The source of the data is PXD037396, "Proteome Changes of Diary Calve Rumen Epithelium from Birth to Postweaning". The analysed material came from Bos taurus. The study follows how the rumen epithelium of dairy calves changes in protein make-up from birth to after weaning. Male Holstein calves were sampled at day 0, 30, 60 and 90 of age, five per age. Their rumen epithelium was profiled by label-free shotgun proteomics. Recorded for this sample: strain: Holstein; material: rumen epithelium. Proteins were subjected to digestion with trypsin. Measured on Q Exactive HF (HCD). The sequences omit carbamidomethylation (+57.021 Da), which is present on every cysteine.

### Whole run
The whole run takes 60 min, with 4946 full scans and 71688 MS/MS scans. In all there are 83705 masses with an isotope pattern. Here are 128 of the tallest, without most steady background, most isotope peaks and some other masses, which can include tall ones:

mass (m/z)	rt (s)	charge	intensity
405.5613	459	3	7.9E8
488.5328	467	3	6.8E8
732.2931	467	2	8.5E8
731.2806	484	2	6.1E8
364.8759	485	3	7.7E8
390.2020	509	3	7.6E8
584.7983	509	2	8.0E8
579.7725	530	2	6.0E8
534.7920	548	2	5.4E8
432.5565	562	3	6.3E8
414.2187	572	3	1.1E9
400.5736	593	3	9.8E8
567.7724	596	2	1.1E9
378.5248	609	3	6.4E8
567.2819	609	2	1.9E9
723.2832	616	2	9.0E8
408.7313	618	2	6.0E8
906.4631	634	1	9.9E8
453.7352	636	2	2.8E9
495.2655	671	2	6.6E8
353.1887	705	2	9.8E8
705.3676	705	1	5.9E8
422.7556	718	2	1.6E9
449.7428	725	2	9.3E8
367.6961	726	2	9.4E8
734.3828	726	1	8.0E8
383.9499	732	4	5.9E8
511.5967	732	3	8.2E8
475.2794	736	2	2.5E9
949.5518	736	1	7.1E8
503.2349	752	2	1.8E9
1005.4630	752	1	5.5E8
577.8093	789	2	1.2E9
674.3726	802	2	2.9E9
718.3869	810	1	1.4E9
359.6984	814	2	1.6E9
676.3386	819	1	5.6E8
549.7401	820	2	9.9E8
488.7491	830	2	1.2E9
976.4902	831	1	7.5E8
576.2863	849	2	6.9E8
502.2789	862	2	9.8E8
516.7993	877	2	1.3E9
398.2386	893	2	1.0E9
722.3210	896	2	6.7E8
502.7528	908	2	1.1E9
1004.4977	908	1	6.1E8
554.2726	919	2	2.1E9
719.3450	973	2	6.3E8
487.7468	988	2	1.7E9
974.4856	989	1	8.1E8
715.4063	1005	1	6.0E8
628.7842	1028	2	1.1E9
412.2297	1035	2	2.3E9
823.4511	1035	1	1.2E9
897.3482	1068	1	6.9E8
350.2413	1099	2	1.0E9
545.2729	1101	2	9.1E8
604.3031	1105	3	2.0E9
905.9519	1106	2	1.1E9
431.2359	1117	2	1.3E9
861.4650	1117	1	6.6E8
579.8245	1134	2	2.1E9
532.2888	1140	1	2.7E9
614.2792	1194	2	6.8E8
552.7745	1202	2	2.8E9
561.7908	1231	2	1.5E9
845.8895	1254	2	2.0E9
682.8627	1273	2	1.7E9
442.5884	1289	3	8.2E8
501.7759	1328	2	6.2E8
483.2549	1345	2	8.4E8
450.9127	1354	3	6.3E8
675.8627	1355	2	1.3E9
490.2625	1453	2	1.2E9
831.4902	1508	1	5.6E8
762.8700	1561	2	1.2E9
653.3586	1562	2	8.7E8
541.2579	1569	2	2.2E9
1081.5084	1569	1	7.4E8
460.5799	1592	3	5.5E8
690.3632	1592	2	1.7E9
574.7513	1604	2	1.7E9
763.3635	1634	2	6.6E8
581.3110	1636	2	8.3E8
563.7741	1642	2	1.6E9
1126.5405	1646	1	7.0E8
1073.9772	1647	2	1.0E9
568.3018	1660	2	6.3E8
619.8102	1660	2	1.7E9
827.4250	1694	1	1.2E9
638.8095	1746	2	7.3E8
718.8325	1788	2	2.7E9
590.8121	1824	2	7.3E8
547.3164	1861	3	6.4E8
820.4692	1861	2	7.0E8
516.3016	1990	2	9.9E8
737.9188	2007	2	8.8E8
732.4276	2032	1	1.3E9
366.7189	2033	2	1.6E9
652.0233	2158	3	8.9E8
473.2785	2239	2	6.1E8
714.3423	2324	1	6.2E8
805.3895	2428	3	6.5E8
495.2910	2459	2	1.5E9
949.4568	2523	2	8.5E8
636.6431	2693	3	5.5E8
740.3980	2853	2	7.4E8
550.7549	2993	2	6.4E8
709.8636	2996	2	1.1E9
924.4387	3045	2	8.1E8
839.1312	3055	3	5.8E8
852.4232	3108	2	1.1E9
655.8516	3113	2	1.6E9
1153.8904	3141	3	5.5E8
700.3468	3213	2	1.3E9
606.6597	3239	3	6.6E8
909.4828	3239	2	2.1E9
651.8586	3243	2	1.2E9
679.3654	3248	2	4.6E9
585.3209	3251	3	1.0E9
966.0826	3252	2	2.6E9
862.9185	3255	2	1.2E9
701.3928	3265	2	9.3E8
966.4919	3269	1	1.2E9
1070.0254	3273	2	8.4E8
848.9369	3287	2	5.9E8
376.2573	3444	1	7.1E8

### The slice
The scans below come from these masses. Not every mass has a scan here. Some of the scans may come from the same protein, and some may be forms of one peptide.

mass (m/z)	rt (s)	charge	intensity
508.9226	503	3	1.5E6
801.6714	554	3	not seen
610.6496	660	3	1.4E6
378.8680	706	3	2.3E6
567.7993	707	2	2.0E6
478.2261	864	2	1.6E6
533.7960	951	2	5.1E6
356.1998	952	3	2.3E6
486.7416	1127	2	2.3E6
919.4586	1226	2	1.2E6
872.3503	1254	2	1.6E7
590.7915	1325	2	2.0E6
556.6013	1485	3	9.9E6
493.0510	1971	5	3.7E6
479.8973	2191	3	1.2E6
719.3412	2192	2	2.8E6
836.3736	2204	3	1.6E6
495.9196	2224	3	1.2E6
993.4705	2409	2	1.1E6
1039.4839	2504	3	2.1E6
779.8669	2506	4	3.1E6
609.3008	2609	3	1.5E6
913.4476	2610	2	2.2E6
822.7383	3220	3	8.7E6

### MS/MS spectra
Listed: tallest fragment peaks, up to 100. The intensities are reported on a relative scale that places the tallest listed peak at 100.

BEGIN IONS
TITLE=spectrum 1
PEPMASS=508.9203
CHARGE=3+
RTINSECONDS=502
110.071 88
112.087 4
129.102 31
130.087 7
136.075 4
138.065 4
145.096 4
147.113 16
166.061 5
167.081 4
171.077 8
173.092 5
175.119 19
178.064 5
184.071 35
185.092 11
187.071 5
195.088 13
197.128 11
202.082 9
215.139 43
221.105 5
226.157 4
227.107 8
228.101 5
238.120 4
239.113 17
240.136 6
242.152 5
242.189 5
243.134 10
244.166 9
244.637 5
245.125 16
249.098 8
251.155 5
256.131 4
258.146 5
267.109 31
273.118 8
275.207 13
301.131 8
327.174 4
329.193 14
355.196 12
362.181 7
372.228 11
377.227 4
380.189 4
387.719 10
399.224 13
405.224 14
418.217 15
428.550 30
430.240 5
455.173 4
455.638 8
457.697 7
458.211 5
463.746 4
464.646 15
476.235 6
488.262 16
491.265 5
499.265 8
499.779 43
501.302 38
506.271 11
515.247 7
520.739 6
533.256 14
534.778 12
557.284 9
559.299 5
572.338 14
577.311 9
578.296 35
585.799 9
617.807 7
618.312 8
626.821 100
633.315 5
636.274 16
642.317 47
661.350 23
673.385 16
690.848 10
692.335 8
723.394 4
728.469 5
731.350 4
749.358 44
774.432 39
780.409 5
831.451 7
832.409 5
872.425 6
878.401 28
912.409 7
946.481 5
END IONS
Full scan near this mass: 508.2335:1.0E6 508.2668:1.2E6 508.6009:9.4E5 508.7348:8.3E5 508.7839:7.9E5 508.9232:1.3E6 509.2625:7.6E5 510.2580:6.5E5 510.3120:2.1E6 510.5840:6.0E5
What each peak is: {"175.119": "y(1)", "430.240": "y(4)", "399.224": "y(8) 2+", "463.746": "y(9) 2+", "499.265": "y(10) 2+", "534.778": "y(11) 2+", "578.296": "y(12) 2+", "626.821": "y(13) 2+", "690.848": "y(15) 2+", "202.082": "b(3)", "273.118": "b(4)", "245.125": "y(2)-NH3", "723.394": "y(7)-NH3", "780.409": "y(8)-NH3", "617.807": "y(13)-H2O 2+", "618.312": "y(13)-NH3 2+", "184.071": "b(3)-H2O", "238.120": "int APS-H2O", "256.131": "int APS", "112.087": "imm R-NH3"}
Top candidate: GSGAPSAAEGPGRPASR
Probability correct: 0.99
Apparently also in the isolation window: HGPLTADGTTAPEKK (3+, m/z 508.27): y(1) 147.113, b(2) 195.088, y(2) 275.207, b(4) 405.224, y(4) 501.302, b(5) 506.271, y(5) 572.338, b(6) 577.311, y(6) 673.385, b(7) 692.335, b(8) 749.358, y(7) 774.432, y(8) 831.451, y(9) 946.481

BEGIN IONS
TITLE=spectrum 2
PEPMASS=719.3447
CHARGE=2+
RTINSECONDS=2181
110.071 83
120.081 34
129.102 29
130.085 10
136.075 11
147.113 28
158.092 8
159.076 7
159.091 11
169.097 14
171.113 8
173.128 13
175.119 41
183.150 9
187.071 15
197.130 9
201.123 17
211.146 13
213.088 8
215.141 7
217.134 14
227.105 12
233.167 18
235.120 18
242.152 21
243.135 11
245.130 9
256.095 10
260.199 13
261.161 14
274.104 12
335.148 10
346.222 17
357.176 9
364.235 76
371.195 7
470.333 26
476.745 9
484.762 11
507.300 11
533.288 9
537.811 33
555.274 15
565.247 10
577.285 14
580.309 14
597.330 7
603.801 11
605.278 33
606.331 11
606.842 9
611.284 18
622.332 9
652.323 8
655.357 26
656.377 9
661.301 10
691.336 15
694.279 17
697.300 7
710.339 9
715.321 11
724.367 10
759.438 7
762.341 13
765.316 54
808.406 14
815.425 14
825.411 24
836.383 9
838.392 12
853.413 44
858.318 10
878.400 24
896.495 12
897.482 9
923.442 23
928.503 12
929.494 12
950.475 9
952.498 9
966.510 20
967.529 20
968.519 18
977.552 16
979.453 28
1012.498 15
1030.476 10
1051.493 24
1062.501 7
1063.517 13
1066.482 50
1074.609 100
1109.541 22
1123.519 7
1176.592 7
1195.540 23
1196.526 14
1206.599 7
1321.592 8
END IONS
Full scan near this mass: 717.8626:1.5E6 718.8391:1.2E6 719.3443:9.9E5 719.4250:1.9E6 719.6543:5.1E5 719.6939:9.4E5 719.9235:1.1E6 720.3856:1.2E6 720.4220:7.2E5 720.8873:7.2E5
What each peak is: {"175.119": "y(1)", "507.300": "y(4)", "622.332": "y(5)", "808.406": "y(6)", "923.442": "y(7)", "1051.493": "y(8)", "187.071": "b(2)", "274.104": "b(3)", "158.092": "y(1)-NH3", "256.095": "b(3)-H2O", "159.076": "a(2)", "710.339": "p-H2O 2+", "120.081": "imm F", "159.091": "imm W"}
Top candidate: DASLQDWDFGKR
Probability correct: 0.90
Other candidates: AGLESTLAETECR selected as M+1, probability 0.05
Apparently also in the isolation window: GGRPNEIEPPPPEMPPWQK (3+, m/z 719.36): y(1) 147.113, b(6) 611.284, y(5) 655.357, b(7) 724.367, b(8) 853.413, y(8) 1012.498, y(9) 1109.541, y(10) 1206.599

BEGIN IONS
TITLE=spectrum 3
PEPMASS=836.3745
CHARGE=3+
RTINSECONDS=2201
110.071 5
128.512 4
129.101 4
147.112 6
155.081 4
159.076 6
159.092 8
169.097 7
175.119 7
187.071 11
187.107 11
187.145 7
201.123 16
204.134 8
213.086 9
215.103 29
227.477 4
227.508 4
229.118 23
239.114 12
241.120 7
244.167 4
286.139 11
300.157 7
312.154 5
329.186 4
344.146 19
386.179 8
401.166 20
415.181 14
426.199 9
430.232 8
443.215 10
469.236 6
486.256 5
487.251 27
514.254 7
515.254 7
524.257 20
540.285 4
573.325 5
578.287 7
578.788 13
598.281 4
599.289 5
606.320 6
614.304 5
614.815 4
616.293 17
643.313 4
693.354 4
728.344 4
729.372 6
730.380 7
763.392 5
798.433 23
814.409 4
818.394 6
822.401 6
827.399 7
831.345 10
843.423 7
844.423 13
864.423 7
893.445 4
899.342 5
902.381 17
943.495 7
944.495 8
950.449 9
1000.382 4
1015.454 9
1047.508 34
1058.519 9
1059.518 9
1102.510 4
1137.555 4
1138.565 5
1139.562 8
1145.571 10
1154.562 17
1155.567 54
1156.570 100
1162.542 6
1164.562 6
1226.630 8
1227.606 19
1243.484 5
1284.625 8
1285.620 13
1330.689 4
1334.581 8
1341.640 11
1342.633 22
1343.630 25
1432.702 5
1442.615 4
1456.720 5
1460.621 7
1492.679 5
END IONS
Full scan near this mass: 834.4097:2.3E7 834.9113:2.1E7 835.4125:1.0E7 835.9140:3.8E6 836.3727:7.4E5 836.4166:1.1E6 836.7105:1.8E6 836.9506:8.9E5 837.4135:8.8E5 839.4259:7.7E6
What each peak is: {"175.119": "y(1)", "693.354": "y(5)", "822.401": "y(6)", "893.445": "y(7)", "950.449": "y(8)", "1047.508": "y(9)", "524.257": "y(9) 2+", "1162.542": "y(10)", "1334.581": "y(12)", "1492.679": "y(14)", "831.345": "b(7)", "902.381": "b(8)", "1015.454": "b(9)", "1102.510": "b(10)", "1460.621": "b(14)", "515.254": "y(9)-H2O 2+", "1442.615": "b(14)-H2O"}
Top candidate: EREEGTEALSAGDDPGAEEEFLR
Probability correct: 0.99

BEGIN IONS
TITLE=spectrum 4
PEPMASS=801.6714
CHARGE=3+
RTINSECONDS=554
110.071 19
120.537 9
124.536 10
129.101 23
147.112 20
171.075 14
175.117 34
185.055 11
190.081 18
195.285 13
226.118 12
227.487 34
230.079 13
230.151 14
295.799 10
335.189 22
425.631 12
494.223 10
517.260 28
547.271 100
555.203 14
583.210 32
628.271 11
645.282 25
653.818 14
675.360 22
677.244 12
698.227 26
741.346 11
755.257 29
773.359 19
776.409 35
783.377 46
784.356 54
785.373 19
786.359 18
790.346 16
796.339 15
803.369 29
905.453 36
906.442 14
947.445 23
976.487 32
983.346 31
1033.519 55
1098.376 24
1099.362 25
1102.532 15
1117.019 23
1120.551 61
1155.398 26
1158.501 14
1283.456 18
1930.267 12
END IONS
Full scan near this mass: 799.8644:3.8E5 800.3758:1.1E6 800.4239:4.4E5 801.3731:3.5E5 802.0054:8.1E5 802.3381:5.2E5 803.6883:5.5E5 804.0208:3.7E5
What each peak is: {"147.112": "y(1)", "335.189": "y(3)", "547.271": "y(5)", "675.360": "y(6)", "776.409": "y(7)", "905.453": "y(8)", "976.487": "y(9)", "1033.519": "y(10)", "517.260": "y(10) 2+", "1120.551": "y(11)", "230.079": "b(2)", "583.210": "b(5)", "698.227": "b(6)", "755.257": "b(7)", "983.346": "b(9)", "1098.376": "b(10)", "1155.398": "b(11)", "1283.456": "b(12)", "129.101": "y(1)-H2O", "230.151": "y(2)-H2O", "1102.532": "y(11)-H2O", "677.244": "b(13)-NH3 2+", "110.071": "imm H"}
Top candidate: DNSEHN[+0.9840]GPMDGQSGAETKPDSTK
Probability correct: 0.98

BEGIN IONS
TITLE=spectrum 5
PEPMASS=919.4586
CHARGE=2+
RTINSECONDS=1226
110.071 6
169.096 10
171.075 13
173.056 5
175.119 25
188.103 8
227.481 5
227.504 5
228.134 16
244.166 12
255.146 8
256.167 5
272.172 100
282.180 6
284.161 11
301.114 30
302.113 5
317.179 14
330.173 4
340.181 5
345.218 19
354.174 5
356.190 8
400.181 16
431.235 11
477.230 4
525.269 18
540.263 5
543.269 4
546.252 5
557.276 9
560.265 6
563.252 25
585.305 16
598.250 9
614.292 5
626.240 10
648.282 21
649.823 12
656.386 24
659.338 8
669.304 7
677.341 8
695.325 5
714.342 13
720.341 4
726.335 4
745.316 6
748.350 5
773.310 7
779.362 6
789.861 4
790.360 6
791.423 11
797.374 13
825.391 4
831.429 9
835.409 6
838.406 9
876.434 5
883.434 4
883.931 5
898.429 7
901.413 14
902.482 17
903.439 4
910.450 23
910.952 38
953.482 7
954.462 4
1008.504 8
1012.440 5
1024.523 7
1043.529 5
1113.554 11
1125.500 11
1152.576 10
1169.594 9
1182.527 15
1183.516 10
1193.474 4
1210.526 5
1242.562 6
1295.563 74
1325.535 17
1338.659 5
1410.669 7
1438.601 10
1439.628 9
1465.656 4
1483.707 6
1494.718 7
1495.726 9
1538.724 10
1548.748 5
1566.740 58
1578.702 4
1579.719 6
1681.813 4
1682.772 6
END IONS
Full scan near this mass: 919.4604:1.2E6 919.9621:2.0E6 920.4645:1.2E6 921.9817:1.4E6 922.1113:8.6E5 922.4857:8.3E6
What each peak is: {"175.119": "y(1)", "272.172": "y(2)", "656.386": "y(5)", "1169.594": "y(12)", "585.305": "y(12) 2+", "649.823": "y(13) 2+", "714.342": "y(14) 2+", "835.409": "y(16) 2+", "883.931": "y(17) 2+", "169.096": "b(2)", "282.180": "b(3)", "540.263": "b(5)", "669.304": "b(6)", "726.335": "b(7)", "797.374": "b(8)", "1182.527": "b(13)", "1566.740": "b(16)", "255.146": "y(2)-NH3", "953.482": "y(9)-NH3", "1024.523": "y(10)-NH3", "1152.576": "y(12)-NH3", "1410.669": "y(14)-NH3", "1538.724": "y(15)-H2O", "779.362": "b(8)-H2O", "1548.748": "b(16)-H2O", "910.450": "p-H2O 2+", "910.952": "p-NH3 2+"}
Top candidate: APLEEEGAAAGADRVEPR
Probability correct: 0.99

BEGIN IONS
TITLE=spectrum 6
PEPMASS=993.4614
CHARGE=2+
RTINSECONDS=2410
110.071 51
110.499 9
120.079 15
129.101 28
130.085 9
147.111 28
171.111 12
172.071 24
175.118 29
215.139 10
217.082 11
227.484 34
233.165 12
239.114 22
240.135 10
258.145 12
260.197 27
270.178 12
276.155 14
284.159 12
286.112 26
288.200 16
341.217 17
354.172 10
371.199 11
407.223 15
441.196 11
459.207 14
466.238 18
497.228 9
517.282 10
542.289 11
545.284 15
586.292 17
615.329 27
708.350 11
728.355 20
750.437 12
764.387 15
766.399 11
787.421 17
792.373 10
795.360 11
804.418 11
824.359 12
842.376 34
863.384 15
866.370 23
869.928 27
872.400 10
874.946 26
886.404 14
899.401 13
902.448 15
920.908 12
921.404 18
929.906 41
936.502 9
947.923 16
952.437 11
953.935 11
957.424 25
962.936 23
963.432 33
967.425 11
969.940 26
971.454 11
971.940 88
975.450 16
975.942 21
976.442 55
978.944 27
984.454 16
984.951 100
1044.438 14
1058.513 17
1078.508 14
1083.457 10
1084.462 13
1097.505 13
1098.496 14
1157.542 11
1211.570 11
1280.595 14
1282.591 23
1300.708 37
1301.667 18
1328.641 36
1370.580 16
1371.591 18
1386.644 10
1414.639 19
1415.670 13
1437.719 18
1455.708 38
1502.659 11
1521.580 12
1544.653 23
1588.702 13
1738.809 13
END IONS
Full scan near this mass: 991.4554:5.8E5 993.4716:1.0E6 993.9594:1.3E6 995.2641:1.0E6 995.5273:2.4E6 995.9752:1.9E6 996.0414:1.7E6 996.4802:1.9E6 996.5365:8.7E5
What each peak is: {"147.111": "y(1)", "276.155": "y(2)", "615.329": "y(5)", "1414.639": "y(11)", "872.400": "y(14) 2+", "459.207": "b(4)", "1098.496": "b(9)", "1211.570": "b(10)", "1371.591": "b(11)", "129.101": "y(1)-H2O", "130.085": "y(1)-NH3", "258.145": "y(2)-H2O", "863.384": "y(14)-H2O 2+", "441.196": "b(4)-H2O", "215.139": "a(2)", "984.454": "p-H2O 2+", "984.951": "p-NH3 2+", "110.071": "imm H"}
Top candidate: ELSEIMHEQ[+0.9840]ICPLEEK
Probability correct: 0.35

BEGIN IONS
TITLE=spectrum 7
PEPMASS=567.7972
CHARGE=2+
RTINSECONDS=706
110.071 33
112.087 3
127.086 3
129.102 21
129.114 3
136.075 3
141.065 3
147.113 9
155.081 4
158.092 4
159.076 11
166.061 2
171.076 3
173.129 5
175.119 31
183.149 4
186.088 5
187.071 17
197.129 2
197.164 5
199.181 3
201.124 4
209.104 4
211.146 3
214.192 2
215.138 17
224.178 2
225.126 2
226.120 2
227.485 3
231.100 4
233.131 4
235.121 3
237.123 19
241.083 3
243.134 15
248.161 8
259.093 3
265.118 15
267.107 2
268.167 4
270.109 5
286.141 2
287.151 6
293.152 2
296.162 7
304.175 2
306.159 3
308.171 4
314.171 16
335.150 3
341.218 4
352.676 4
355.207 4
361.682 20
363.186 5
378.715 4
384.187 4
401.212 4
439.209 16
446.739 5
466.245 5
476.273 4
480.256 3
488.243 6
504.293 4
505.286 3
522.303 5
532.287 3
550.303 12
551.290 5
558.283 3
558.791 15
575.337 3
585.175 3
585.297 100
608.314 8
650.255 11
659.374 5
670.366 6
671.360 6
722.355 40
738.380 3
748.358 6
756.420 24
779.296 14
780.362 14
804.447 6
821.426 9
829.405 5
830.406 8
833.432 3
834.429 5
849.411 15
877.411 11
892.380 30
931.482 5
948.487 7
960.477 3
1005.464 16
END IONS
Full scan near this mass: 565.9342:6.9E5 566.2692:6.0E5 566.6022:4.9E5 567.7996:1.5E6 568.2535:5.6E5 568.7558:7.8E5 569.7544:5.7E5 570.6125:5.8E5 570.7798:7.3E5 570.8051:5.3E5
What each peak is: {"175.119": "y(1)", "401.212": "y(3)", "488.243": "y(4)", "585.297": "y(5)", "293.152": "y(5) 2+", "722.355": "y(6)", "361.682": "y(6) 2+", "821.426": "y(7)", "446.739": "y(8) 2+", "243.134": "b(2)", "314.171": "b(3)", "550.303": "b(5)", "960.477": "b(9)", "158.092": "y(1)-NH3", "384.187": "y(3)-NH3", "352.676": "y(6)-H2O 2+", "225.126": "b(2)-H2O", "296.162": "b(3)-H2O", "532.287": "b(5)-H2O", "215.138": "a(2)", "522.303": "a(5)", "558.791": "p-H2O 2+", "235.121": "int HP", "308.171": "int AVH", "110.071": "imm H", "112.087": "imm R-NH3", "129.114": "imm R"}
Top candidate: ELAVHPSPER
Probability correct: 0.99
Apparently also in the isolation window: ADGSTQVIDTK (2+, m/z 567.79): y(1) 147.113, b(2) 187.071, y(2) 248.161, y(3) 363.186, y(4) 476.273, y(5) 575.337, y(7) 804.447

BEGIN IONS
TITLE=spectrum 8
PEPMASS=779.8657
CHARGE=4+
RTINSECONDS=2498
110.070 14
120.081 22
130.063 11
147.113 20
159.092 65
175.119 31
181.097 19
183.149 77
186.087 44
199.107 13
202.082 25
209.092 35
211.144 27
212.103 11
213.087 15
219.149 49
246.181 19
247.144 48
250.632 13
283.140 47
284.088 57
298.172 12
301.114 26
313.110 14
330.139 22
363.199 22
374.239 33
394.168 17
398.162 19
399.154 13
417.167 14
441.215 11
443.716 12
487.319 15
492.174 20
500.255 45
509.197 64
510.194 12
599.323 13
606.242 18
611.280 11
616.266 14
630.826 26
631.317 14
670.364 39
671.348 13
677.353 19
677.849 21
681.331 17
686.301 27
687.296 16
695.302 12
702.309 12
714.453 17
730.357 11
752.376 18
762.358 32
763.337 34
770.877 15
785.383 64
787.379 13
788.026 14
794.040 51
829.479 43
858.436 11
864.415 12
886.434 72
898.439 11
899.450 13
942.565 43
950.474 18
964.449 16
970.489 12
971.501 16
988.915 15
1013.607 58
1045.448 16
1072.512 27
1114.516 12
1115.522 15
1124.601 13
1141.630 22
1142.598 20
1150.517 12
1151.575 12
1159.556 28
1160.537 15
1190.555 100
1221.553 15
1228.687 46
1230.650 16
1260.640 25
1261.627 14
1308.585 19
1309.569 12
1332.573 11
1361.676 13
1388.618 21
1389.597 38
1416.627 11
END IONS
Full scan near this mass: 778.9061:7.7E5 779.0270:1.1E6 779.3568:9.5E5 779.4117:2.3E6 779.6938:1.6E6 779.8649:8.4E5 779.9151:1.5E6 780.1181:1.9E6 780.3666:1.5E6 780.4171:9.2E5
What each peak is: {"175.119": "y(1)", "363.199": "y(3)", "500.255": "y(4)", "250.632": "y(4) 2+", "599.323": "y(5)", "670.364": "y(6)", "785.383": "y(7)", "886.434": "y(8)", "443.716": "y(8) 2+", "1072.512": "y(9)", "1159.556": "y(10)", "1416.627": "y(13)", "1190.555": "y(21) 2+", "794.040": "y(21) 3+", "209.092": "b(2)-H2O", "394.168": "b(4)-H2O", "509.197": "b(5)-H2O", "606.242": "b(6)-H2O", "199.107": "a(2)", "283.140": "int PGQ", "298.172": "int LPS", "301.114": "int GQD", "752.376": "int PSWRPQ", "110.070": "imm H", "159.092": "imm W"}
Top candidate: EPGQDPLPSWRPQPDGEASWTDAVHSTR
Probability correct: 0.90

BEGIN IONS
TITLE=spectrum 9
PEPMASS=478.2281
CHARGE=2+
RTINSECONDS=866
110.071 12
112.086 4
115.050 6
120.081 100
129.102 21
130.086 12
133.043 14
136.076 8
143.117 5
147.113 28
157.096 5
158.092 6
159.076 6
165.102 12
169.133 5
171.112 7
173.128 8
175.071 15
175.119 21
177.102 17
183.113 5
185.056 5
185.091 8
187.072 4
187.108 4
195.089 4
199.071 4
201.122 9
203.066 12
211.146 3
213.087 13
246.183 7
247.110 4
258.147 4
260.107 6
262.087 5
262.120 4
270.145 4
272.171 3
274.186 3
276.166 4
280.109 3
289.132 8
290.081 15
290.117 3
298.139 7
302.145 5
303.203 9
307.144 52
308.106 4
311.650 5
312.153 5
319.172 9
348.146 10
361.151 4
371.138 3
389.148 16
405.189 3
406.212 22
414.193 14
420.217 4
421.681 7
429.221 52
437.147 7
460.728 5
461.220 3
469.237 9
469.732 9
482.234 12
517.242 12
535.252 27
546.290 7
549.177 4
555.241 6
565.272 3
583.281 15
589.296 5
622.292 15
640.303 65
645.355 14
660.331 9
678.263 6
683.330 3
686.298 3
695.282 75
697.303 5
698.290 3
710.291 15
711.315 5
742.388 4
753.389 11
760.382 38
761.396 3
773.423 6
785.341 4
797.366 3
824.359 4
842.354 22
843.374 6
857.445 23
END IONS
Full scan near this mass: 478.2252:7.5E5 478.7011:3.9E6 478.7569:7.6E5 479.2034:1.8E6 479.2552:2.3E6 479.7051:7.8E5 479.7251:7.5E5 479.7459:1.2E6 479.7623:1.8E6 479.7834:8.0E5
What each peak is: {"175.119": "y(1)", "319.172": "y(3)", "482.234": "y(4)", "583.281": "y(5)", "640.303": "y(6)", "753.389": "y(7)", "203.066": "b(2)", "158.092": "y(1)-NH3", "302.145": "y(3)-NH3", "565.272": "y(5)-H2O", "622.292": "y(6)-H2O", "311.650": "y(6)-H2O 2+", "185.056": "b(2)-H2O", "298.139": "b(3)-H2O", "175.071": "a(2)", "112.086": "imm R-NH3", "136.076": "imm Y"}
Top candidate: DSLGTYSGR
Probability correct: 0.99
Apparently also in the isolation window: VPDVQDGVK (2+, m/z 478.76): y(1) 147.113, y(3) 303.203, b(3) 312.153, y(5) 546.290, y(6) 645.355, y(7) 760.382

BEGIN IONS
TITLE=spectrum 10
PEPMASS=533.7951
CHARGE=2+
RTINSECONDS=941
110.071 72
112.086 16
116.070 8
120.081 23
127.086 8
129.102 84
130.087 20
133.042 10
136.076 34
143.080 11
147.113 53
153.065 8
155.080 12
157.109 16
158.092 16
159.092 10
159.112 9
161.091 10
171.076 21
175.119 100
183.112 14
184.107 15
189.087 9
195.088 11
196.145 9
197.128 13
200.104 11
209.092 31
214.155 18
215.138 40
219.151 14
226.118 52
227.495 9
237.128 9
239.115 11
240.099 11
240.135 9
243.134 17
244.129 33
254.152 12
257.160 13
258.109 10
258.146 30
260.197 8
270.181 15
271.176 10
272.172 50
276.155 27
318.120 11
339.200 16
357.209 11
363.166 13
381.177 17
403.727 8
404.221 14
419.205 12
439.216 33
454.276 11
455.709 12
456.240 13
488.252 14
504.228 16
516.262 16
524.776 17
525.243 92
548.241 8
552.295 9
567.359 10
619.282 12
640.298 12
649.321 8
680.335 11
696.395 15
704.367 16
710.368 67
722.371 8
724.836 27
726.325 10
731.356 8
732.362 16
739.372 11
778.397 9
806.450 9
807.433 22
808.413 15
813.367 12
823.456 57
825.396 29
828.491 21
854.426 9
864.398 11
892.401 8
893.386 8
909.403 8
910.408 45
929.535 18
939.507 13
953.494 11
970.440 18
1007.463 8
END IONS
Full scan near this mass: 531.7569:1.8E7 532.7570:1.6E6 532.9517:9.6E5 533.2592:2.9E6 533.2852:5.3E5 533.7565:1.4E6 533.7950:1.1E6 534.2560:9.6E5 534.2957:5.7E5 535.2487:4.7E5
What each peak is: {"147.113": "y(1)", "276.155": "y(2)", "439.216": "y(3)", "552.295": "y(4)", "710.368": "y(6)", "823.456": "y(7)", "244.129": "b(2)", "357.209": "b(3)", "258.146": "b(5) 2+", "129.102": "y(1)-H2O", "130.087": "y(1)-NH3", "226.118": "b(2)-H2O", "339.200": "b(3)-H2O", "136.076": "imm Y"}
Top candidate: DKLGTIYEK
Probability correct: 0.99

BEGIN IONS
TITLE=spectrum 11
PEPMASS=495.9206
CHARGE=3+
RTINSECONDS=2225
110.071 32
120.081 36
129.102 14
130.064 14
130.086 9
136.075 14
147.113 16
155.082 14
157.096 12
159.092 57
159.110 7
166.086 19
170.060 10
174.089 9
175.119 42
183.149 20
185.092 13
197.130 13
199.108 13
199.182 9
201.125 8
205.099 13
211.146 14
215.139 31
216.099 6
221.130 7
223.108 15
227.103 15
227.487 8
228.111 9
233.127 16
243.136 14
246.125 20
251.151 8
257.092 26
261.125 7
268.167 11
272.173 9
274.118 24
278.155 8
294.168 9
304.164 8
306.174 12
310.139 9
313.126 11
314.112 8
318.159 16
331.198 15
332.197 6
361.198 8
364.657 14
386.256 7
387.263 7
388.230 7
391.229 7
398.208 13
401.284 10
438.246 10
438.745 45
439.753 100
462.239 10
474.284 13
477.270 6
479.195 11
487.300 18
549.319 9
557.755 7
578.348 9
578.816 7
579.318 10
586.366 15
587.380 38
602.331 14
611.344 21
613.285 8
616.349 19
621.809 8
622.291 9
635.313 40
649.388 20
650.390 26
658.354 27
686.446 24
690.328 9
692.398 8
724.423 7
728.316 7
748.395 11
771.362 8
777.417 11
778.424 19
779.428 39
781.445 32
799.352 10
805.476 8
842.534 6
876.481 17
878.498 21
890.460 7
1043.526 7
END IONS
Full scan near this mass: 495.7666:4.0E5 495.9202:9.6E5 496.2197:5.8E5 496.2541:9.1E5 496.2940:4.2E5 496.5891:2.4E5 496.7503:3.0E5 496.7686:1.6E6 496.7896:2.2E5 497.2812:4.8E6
What each peak is: {"147.113": "y(1)", "462.239": "y(3)", "658.354": "y(5)", "398.208": "y(6) 2+", "1043.526": "y(8)", "578.816": "y(9) 2+", "129.102": "y(1)-H2O", "130.086": "y(1)-NH3", "223.108": "y(3)-NH3 2+", "777.417": "y(6)-H2O", "174.089": "a(2)", "110.071": "imm H", "120.081": "imm F", "159.092": "imm W", "579.318": "y(9) 2+ isotope"}
Top candidate: NSQLTFHPVWEK
Probability correct: 0.99
Apparently also in the isolation window: LPGLHIWR (2+, m/z 496.30): y(1) 175.119, b(2) 211.146, b(3) 268.167, y(2) 361.198, y(3) 474.284, y(4) 611.344, y(5) 724.423, y(6) 781.445, y(7) 878.498

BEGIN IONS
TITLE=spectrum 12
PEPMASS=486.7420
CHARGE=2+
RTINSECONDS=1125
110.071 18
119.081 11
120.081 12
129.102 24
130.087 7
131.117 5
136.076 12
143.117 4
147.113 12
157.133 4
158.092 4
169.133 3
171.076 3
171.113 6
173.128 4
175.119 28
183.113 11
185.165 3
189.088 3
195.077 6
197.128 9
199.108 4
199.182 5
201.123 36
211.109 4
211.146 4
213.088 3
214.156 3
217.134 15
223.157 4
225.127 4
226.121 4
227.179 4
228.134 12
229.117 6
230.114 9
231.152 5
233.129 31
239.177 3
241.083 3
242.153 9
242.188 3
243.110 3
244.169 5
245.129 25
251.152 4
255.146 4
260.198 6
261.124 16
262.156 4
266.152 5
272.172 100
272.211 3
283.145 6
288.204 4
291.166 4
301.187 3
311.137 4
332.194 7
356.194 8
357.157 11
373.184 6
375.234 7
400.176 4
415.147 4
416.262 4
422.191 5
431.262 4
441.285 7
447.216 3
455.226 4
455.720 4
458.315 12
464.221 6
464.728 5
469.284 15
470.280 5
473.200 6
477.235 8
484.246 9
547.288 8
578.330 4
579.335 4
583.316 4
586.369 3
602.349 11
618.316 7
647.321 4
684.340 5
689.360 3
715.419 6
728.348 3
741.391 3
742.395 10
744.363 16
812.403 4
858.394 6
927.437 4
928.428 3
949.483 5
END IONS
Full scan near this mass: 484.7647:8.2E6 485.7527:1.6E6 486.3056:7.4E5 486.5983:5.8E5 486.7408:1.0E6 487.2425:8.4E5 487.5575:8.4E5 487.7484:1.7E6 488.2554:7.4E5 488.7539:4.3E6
What each peak is: {"175.119": "y(1)", "272.172": "y(2)", "484.246": "y(4)", "647.321": "y(5)", "744.363": "y(6)", "229.117": "b(2)", "158.092": "y(1)-NH3", "255.146": "y(2)-NH3", "211.109": "b(2)-H2O", "201.123": "a(2)", "473.200": "int PYPD", "136.076": "imm Y"}
Top candidate: EVPYPDPR
Probability correct: 0.75

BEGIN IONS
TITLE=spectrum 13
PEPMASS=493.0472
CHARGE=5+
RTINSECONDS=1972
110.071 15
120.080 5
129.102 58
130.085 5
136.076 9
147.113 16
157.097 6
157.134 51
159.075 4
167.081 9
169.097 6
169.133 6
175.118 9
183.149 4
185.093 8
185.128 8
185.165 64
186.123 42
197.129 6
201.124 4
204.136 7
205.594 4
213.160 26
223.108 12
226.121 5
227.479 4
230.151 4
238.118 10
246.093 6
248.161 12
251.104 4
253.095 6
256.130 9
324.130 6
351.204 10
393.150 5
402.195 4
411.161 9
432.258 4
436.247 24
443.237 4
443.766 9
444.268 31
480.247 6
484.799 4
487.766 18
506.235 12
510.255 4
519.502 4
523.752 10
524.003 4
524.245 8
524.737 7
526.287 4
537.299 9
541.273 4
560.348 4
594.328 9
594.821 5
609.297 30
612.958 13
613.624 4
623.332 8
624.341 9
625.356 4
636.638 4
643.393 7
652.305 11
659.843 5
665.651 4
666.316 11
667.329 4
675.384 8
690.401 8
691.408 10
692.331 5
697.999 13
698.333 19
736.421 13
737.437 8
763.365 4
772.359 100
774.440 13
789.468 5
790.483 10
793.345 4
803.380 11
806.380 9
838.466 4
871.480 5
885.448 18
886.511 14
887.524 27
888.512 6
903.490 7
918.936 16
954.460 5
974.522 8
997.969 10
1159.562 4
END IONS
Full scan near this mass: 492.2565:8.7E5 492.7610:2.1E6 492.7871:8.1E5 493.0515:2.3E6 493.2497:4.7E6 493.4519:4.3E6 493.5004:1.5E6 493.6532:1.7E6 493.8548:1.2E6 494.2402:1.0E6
What each peak is: {"147.113": "y(1)", "204.136": "y(2)", "351.204": "y(3)", "480.247": "y(4)", "666.316": "y(5)", "803.380": "y(6)", "402.195": "y(6) 2+", "1159.562": "y(9)", "806.380": "y(13) 2+", "918.936": "y(15) 2+", "612.958": "y(15) 3+", "954.460": "y(16) 2+", "636.638": "y(16) 3+", "997.969": "y(17) 2+", "665.651": "y(17) 3+", "697.999": "y(18) 3+", "185.128": "b(2)", "625.356": "b(7)", "129.102": "y(1)-H2O", "130.085": "y(1)-NH3", "186.123": "y(2)-H2O", "537.299": "b(6)-NH3", "157.134": "a(2)", "238.118": "int PSA-H2O", "256.130": "int PSA", "110.071": "imm H", "120.080": "imm F", "698.333": "y(18) 3+ isotope"}
Top candidate: AIGKPSAPQSHEVDLQHWEFGK
Probability correct: 0.90

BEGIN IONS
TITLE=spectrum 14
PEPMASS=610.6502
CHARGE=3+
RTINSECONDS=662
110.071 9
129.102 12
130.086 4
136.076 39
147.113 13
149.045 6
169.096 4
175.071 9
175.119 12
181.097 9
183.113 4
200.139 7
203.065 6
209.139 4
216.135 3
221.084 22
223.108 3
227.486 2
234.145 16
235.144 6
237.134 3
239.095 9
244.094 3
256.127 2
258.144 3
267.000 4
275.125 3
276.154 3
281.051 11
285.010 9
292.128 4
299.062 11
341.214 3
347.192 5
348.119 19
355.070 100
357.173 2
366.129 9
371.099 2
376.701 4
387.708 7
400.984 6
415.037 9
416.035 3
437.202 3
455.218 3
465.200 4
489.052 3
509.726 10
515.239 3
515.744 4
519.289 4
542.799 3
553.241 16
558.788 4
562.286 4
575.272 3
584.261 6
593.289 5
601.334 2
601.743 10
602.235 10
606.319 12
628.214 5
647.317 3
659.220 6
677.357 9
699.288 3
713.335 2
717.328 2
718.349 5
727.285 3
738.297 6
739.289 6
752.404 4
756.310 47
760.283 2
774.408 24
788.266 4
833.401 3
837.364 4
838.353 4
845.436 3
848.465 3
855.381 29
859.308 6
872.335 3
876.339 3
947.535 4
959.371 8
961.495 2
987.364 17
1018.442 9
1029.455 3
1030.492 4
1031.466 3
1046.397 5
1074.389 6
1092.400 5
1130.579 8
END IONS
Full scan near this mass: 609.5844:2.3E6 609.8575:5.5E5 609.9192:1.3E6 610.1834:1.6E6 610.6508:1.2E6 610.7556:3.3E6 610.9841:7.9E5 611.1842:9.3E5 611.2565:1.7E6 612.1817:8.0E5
What each peak is: {"175.119": "y(1)", "519.289": "y(5)", "606.319": "y(6)", "677.357": "y(7)", "774.408": "y(8)", "387.708": "y(8) 2+", "1130.579": "y(12)", "200.139": "a(2)"}
Top candidate: QVDQTKPSTAPASGSSLR
Probability correct: 0.90

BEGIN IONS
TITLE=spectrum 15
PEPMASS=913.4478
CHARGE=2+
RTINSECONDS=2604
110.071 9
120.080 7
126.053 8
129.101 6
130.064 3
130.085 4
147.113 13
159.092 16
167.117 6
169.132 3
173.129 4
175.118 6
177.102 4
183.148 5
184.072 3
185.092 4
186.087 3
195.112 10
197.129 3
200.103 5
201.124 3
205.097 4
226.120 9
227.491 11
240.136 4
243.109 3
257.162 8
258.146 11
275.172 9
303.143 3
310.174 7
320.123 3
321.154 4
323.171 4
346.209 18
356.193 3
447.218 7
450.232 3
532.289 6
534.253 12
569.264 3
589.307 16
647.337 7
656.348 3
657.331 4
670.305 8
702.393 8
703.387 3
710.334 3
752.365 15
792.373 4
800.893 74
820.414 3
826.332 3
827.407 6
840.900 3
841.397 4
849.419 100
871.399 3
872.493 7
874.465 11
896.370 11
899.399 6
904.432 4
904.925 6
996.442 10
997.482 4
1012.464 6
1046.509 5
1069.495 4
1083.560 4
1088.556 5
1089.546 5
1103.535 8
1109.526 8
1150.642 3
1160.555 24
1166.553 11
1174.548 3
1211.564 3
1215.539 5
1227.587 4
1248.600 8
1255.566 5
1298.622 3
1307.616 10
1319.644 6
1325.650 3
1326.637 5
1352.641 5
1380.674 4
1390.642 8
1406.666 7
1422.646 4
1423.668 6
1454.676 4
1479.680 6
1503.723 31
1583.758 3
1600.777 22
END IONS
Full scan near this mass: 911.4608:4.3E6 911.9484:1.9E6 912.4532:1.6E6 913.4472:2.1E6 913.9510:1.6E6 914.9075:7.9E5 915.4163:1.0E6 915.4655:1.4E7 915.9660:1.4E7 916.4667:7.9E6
What each peak is: {"147.113": "y(1)", "275.172": "y(2)", "346.209": "y(3)", "532.289": "y(4)", "589.307": "y(5)", "702.393": "y(6)", "872.493": "y(8)", "1088.556": "y(10)", "1248.600": "y(11)", "1319.644": "y(12)", "1406.666": "y(13)", "1503.723": "y(14)", "752.365": "y(14) 2+", "1600.777": "y(15)", "800.893": "y(15) 2+", "849.419": "y(16) 2+", "226.120": "b(3)", "323.171": "b(4)", "129.101": "y(1)-H2O", "130.085": "y(1)-NH3", "257.162": "y(2)-H2O", "258.146": "y(2)-NH3", "1583.758": "y(15)-NH3", "792.373": "y(15)-NH3 2+", "840.900": "y(16)-NH3 2+", "904.432": "p-H2O 2+", "904.925": "p-NH3 2+", "167.117": "int PP-CO", "185.092": "int PS", "195.112": "int PP", "200.103": "int AQ", "450.232": "int PPPSA", "159.092": "imm W", "841.397": "y(16)-NH3 2+ isotope"}
Top candidate: GAPPPSACSEGLLGWAQK
Probability correct: 0.99

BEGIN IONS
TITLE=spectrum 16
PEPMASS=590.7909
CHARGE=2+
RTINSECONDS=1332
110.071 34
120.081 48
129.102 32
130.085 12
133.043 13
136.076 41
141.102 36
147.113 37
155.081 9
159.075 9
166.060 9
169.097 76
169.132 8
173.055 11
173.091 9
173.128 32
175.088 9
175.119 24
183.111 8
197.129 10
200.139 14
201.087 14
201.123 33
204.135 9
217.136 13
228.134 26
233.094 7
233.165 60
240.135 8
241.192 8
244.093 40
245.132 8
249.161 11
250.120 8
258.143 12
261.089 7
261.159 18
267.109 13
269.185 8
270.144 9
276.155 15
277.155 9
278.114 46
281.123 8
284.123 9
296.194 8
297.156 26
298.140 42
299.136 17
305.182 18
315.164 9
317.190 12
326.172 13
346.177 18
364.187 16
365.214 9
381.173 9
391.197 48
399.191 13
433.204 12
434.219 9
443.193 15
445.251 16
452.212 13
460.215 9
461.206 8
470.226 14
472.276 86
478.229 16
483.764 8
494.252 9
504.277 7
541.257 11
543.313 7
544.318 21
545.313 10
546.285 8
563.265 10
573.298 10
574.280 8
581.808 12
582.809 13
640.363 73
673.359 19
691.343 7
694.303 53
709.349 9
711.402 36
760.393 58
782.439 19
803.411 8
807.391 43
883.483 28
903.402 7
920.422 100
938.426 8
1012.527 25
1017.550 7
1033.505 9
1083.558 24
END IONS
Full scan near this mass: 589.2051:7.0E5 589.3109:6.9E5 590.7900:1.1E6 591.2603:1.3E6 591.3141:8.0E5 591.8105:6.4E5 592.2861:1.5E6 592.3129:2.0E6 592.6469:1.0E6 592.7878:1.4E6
What each peak is: {"175.119": "y(1)", "317.190": "y(3)", "445.251": "y(4)", "544.318": "y(5)", "673.359": "y(6)", "760.393": "y(7)", "920.422": "y(8)", "1033.505": "y(9)", "261.159": "b(2)", "903.402": "y(8)-NH3", "233.165": "a(2)", "120.081": "imm F", "133.043": "imm C(cam)"}
Top candidate: FLCSEVQAAR
Probability correct: 0.99
Apparently also in the isolation window: GDAMIMEETGK (2+, m/z 591.26): y(1) 147.113, b(2) 173.055, y(2) 204.135, b(3) 244.093, y(3) 305.182, y(5) 563.265, y(6) 694.303, y(7) 807.391, y(8) 938.426

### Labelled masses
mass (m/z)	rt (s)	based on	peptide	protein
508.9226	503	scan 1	GSGAPSAAEGPGRPASR	TNKS1BP1
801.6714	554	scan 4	DNSEHN[+0.9840]GPMDGQSGAETKPDSTK	HSPA4L
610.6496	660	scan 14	QVDQTKPSTAPASGSSLR	MUC4
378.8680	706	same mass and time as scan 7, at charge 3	ELAVHPSPER	TNKS1BP1
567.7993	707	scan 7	ELAVHPSPER	TNKS1BP1
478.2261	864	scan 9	DSLGTYSGR	TNKS1BP1
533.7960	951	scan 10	DKLGTIYEK	HSPA4L
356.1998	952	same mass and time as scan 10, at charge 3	DKLGTIYEK	HSPA4L
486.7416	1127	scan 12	EVPYPDPR (uncertain)	HSPA4L, if the peptide is right
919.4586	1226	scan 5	APLEEEGAAAGADRVEPR	TNKS1BP1
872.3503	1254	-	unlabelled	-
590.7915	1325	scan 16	FLCSEVQAAR	FAM98C
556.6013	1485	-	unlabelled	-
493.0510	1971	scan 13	AIGKPSAPQSHEVDLQHWEFGK	TNKS1BP1
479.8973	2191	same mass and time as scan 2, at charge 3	DASLQDWDFGKR	TNKS1BP1
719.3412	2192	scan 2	DASLQDWDFGKR	TNKS1BP1
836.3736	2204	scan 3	EREEGTEALSAGDDPGAEEEFLR	FAM98C
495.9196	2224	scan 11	NSQLTFHPVWEK	MUC4
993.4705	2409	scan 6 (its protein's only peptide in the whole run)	ELSEIMHEQ[+0.9840]ICPLEEK (only a guess)	DOCK9, if the peptide is right (rests on one peptide)
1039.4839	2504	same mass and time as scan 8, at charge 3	EPGQDPLPSWRPQPDGEASWTDAVHSTR	TNKS1BP1
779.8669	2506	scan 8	EPGQDPLPSWRPQPDGEASWTDAVHSTR	TNKS1BP1
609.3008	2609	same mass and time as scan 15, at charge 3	GAPPPSACSEGLLGWAQK	TNKS1BP1
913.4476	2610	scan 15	GAPPPSACSEGLLGWAQK	TNKS1BP1
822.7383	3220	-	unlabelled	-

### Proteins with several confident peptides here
- Scans 1, 2, 5, 7, 8, 9, 13 and 15: 8 peptides of Tankyrase 1 binding protein 1 (TNKS1BP1, A0A3Q1N4H7). These scans cover residues 366-375, 649-665, 814-831, 928-949, 993-1013 and 1537-1582 of its 1774 residues.
- Scans 3 and 16: 2 peptides of Family with sequence similarity 98 member C (FAM98C, G3N060). These scans cover residues 59-81 and 118-127 of its 359 residues.
- Scans 4 and 10: 2 peptides of Heat shock 70 kDa protein 4L (HSPA4L, A0A3Q1M7L5). These scans cover residues 817-825 and 986-1008 of its 1023 residues. Scan 12 may belong here too.
- Scans 11 and 14: 2 peptides of Mucin 4, cell surface associated (MUC4, A0A3Q1MTB5). These scans cover residues 280-291 and 970-987 of its 1175 residues.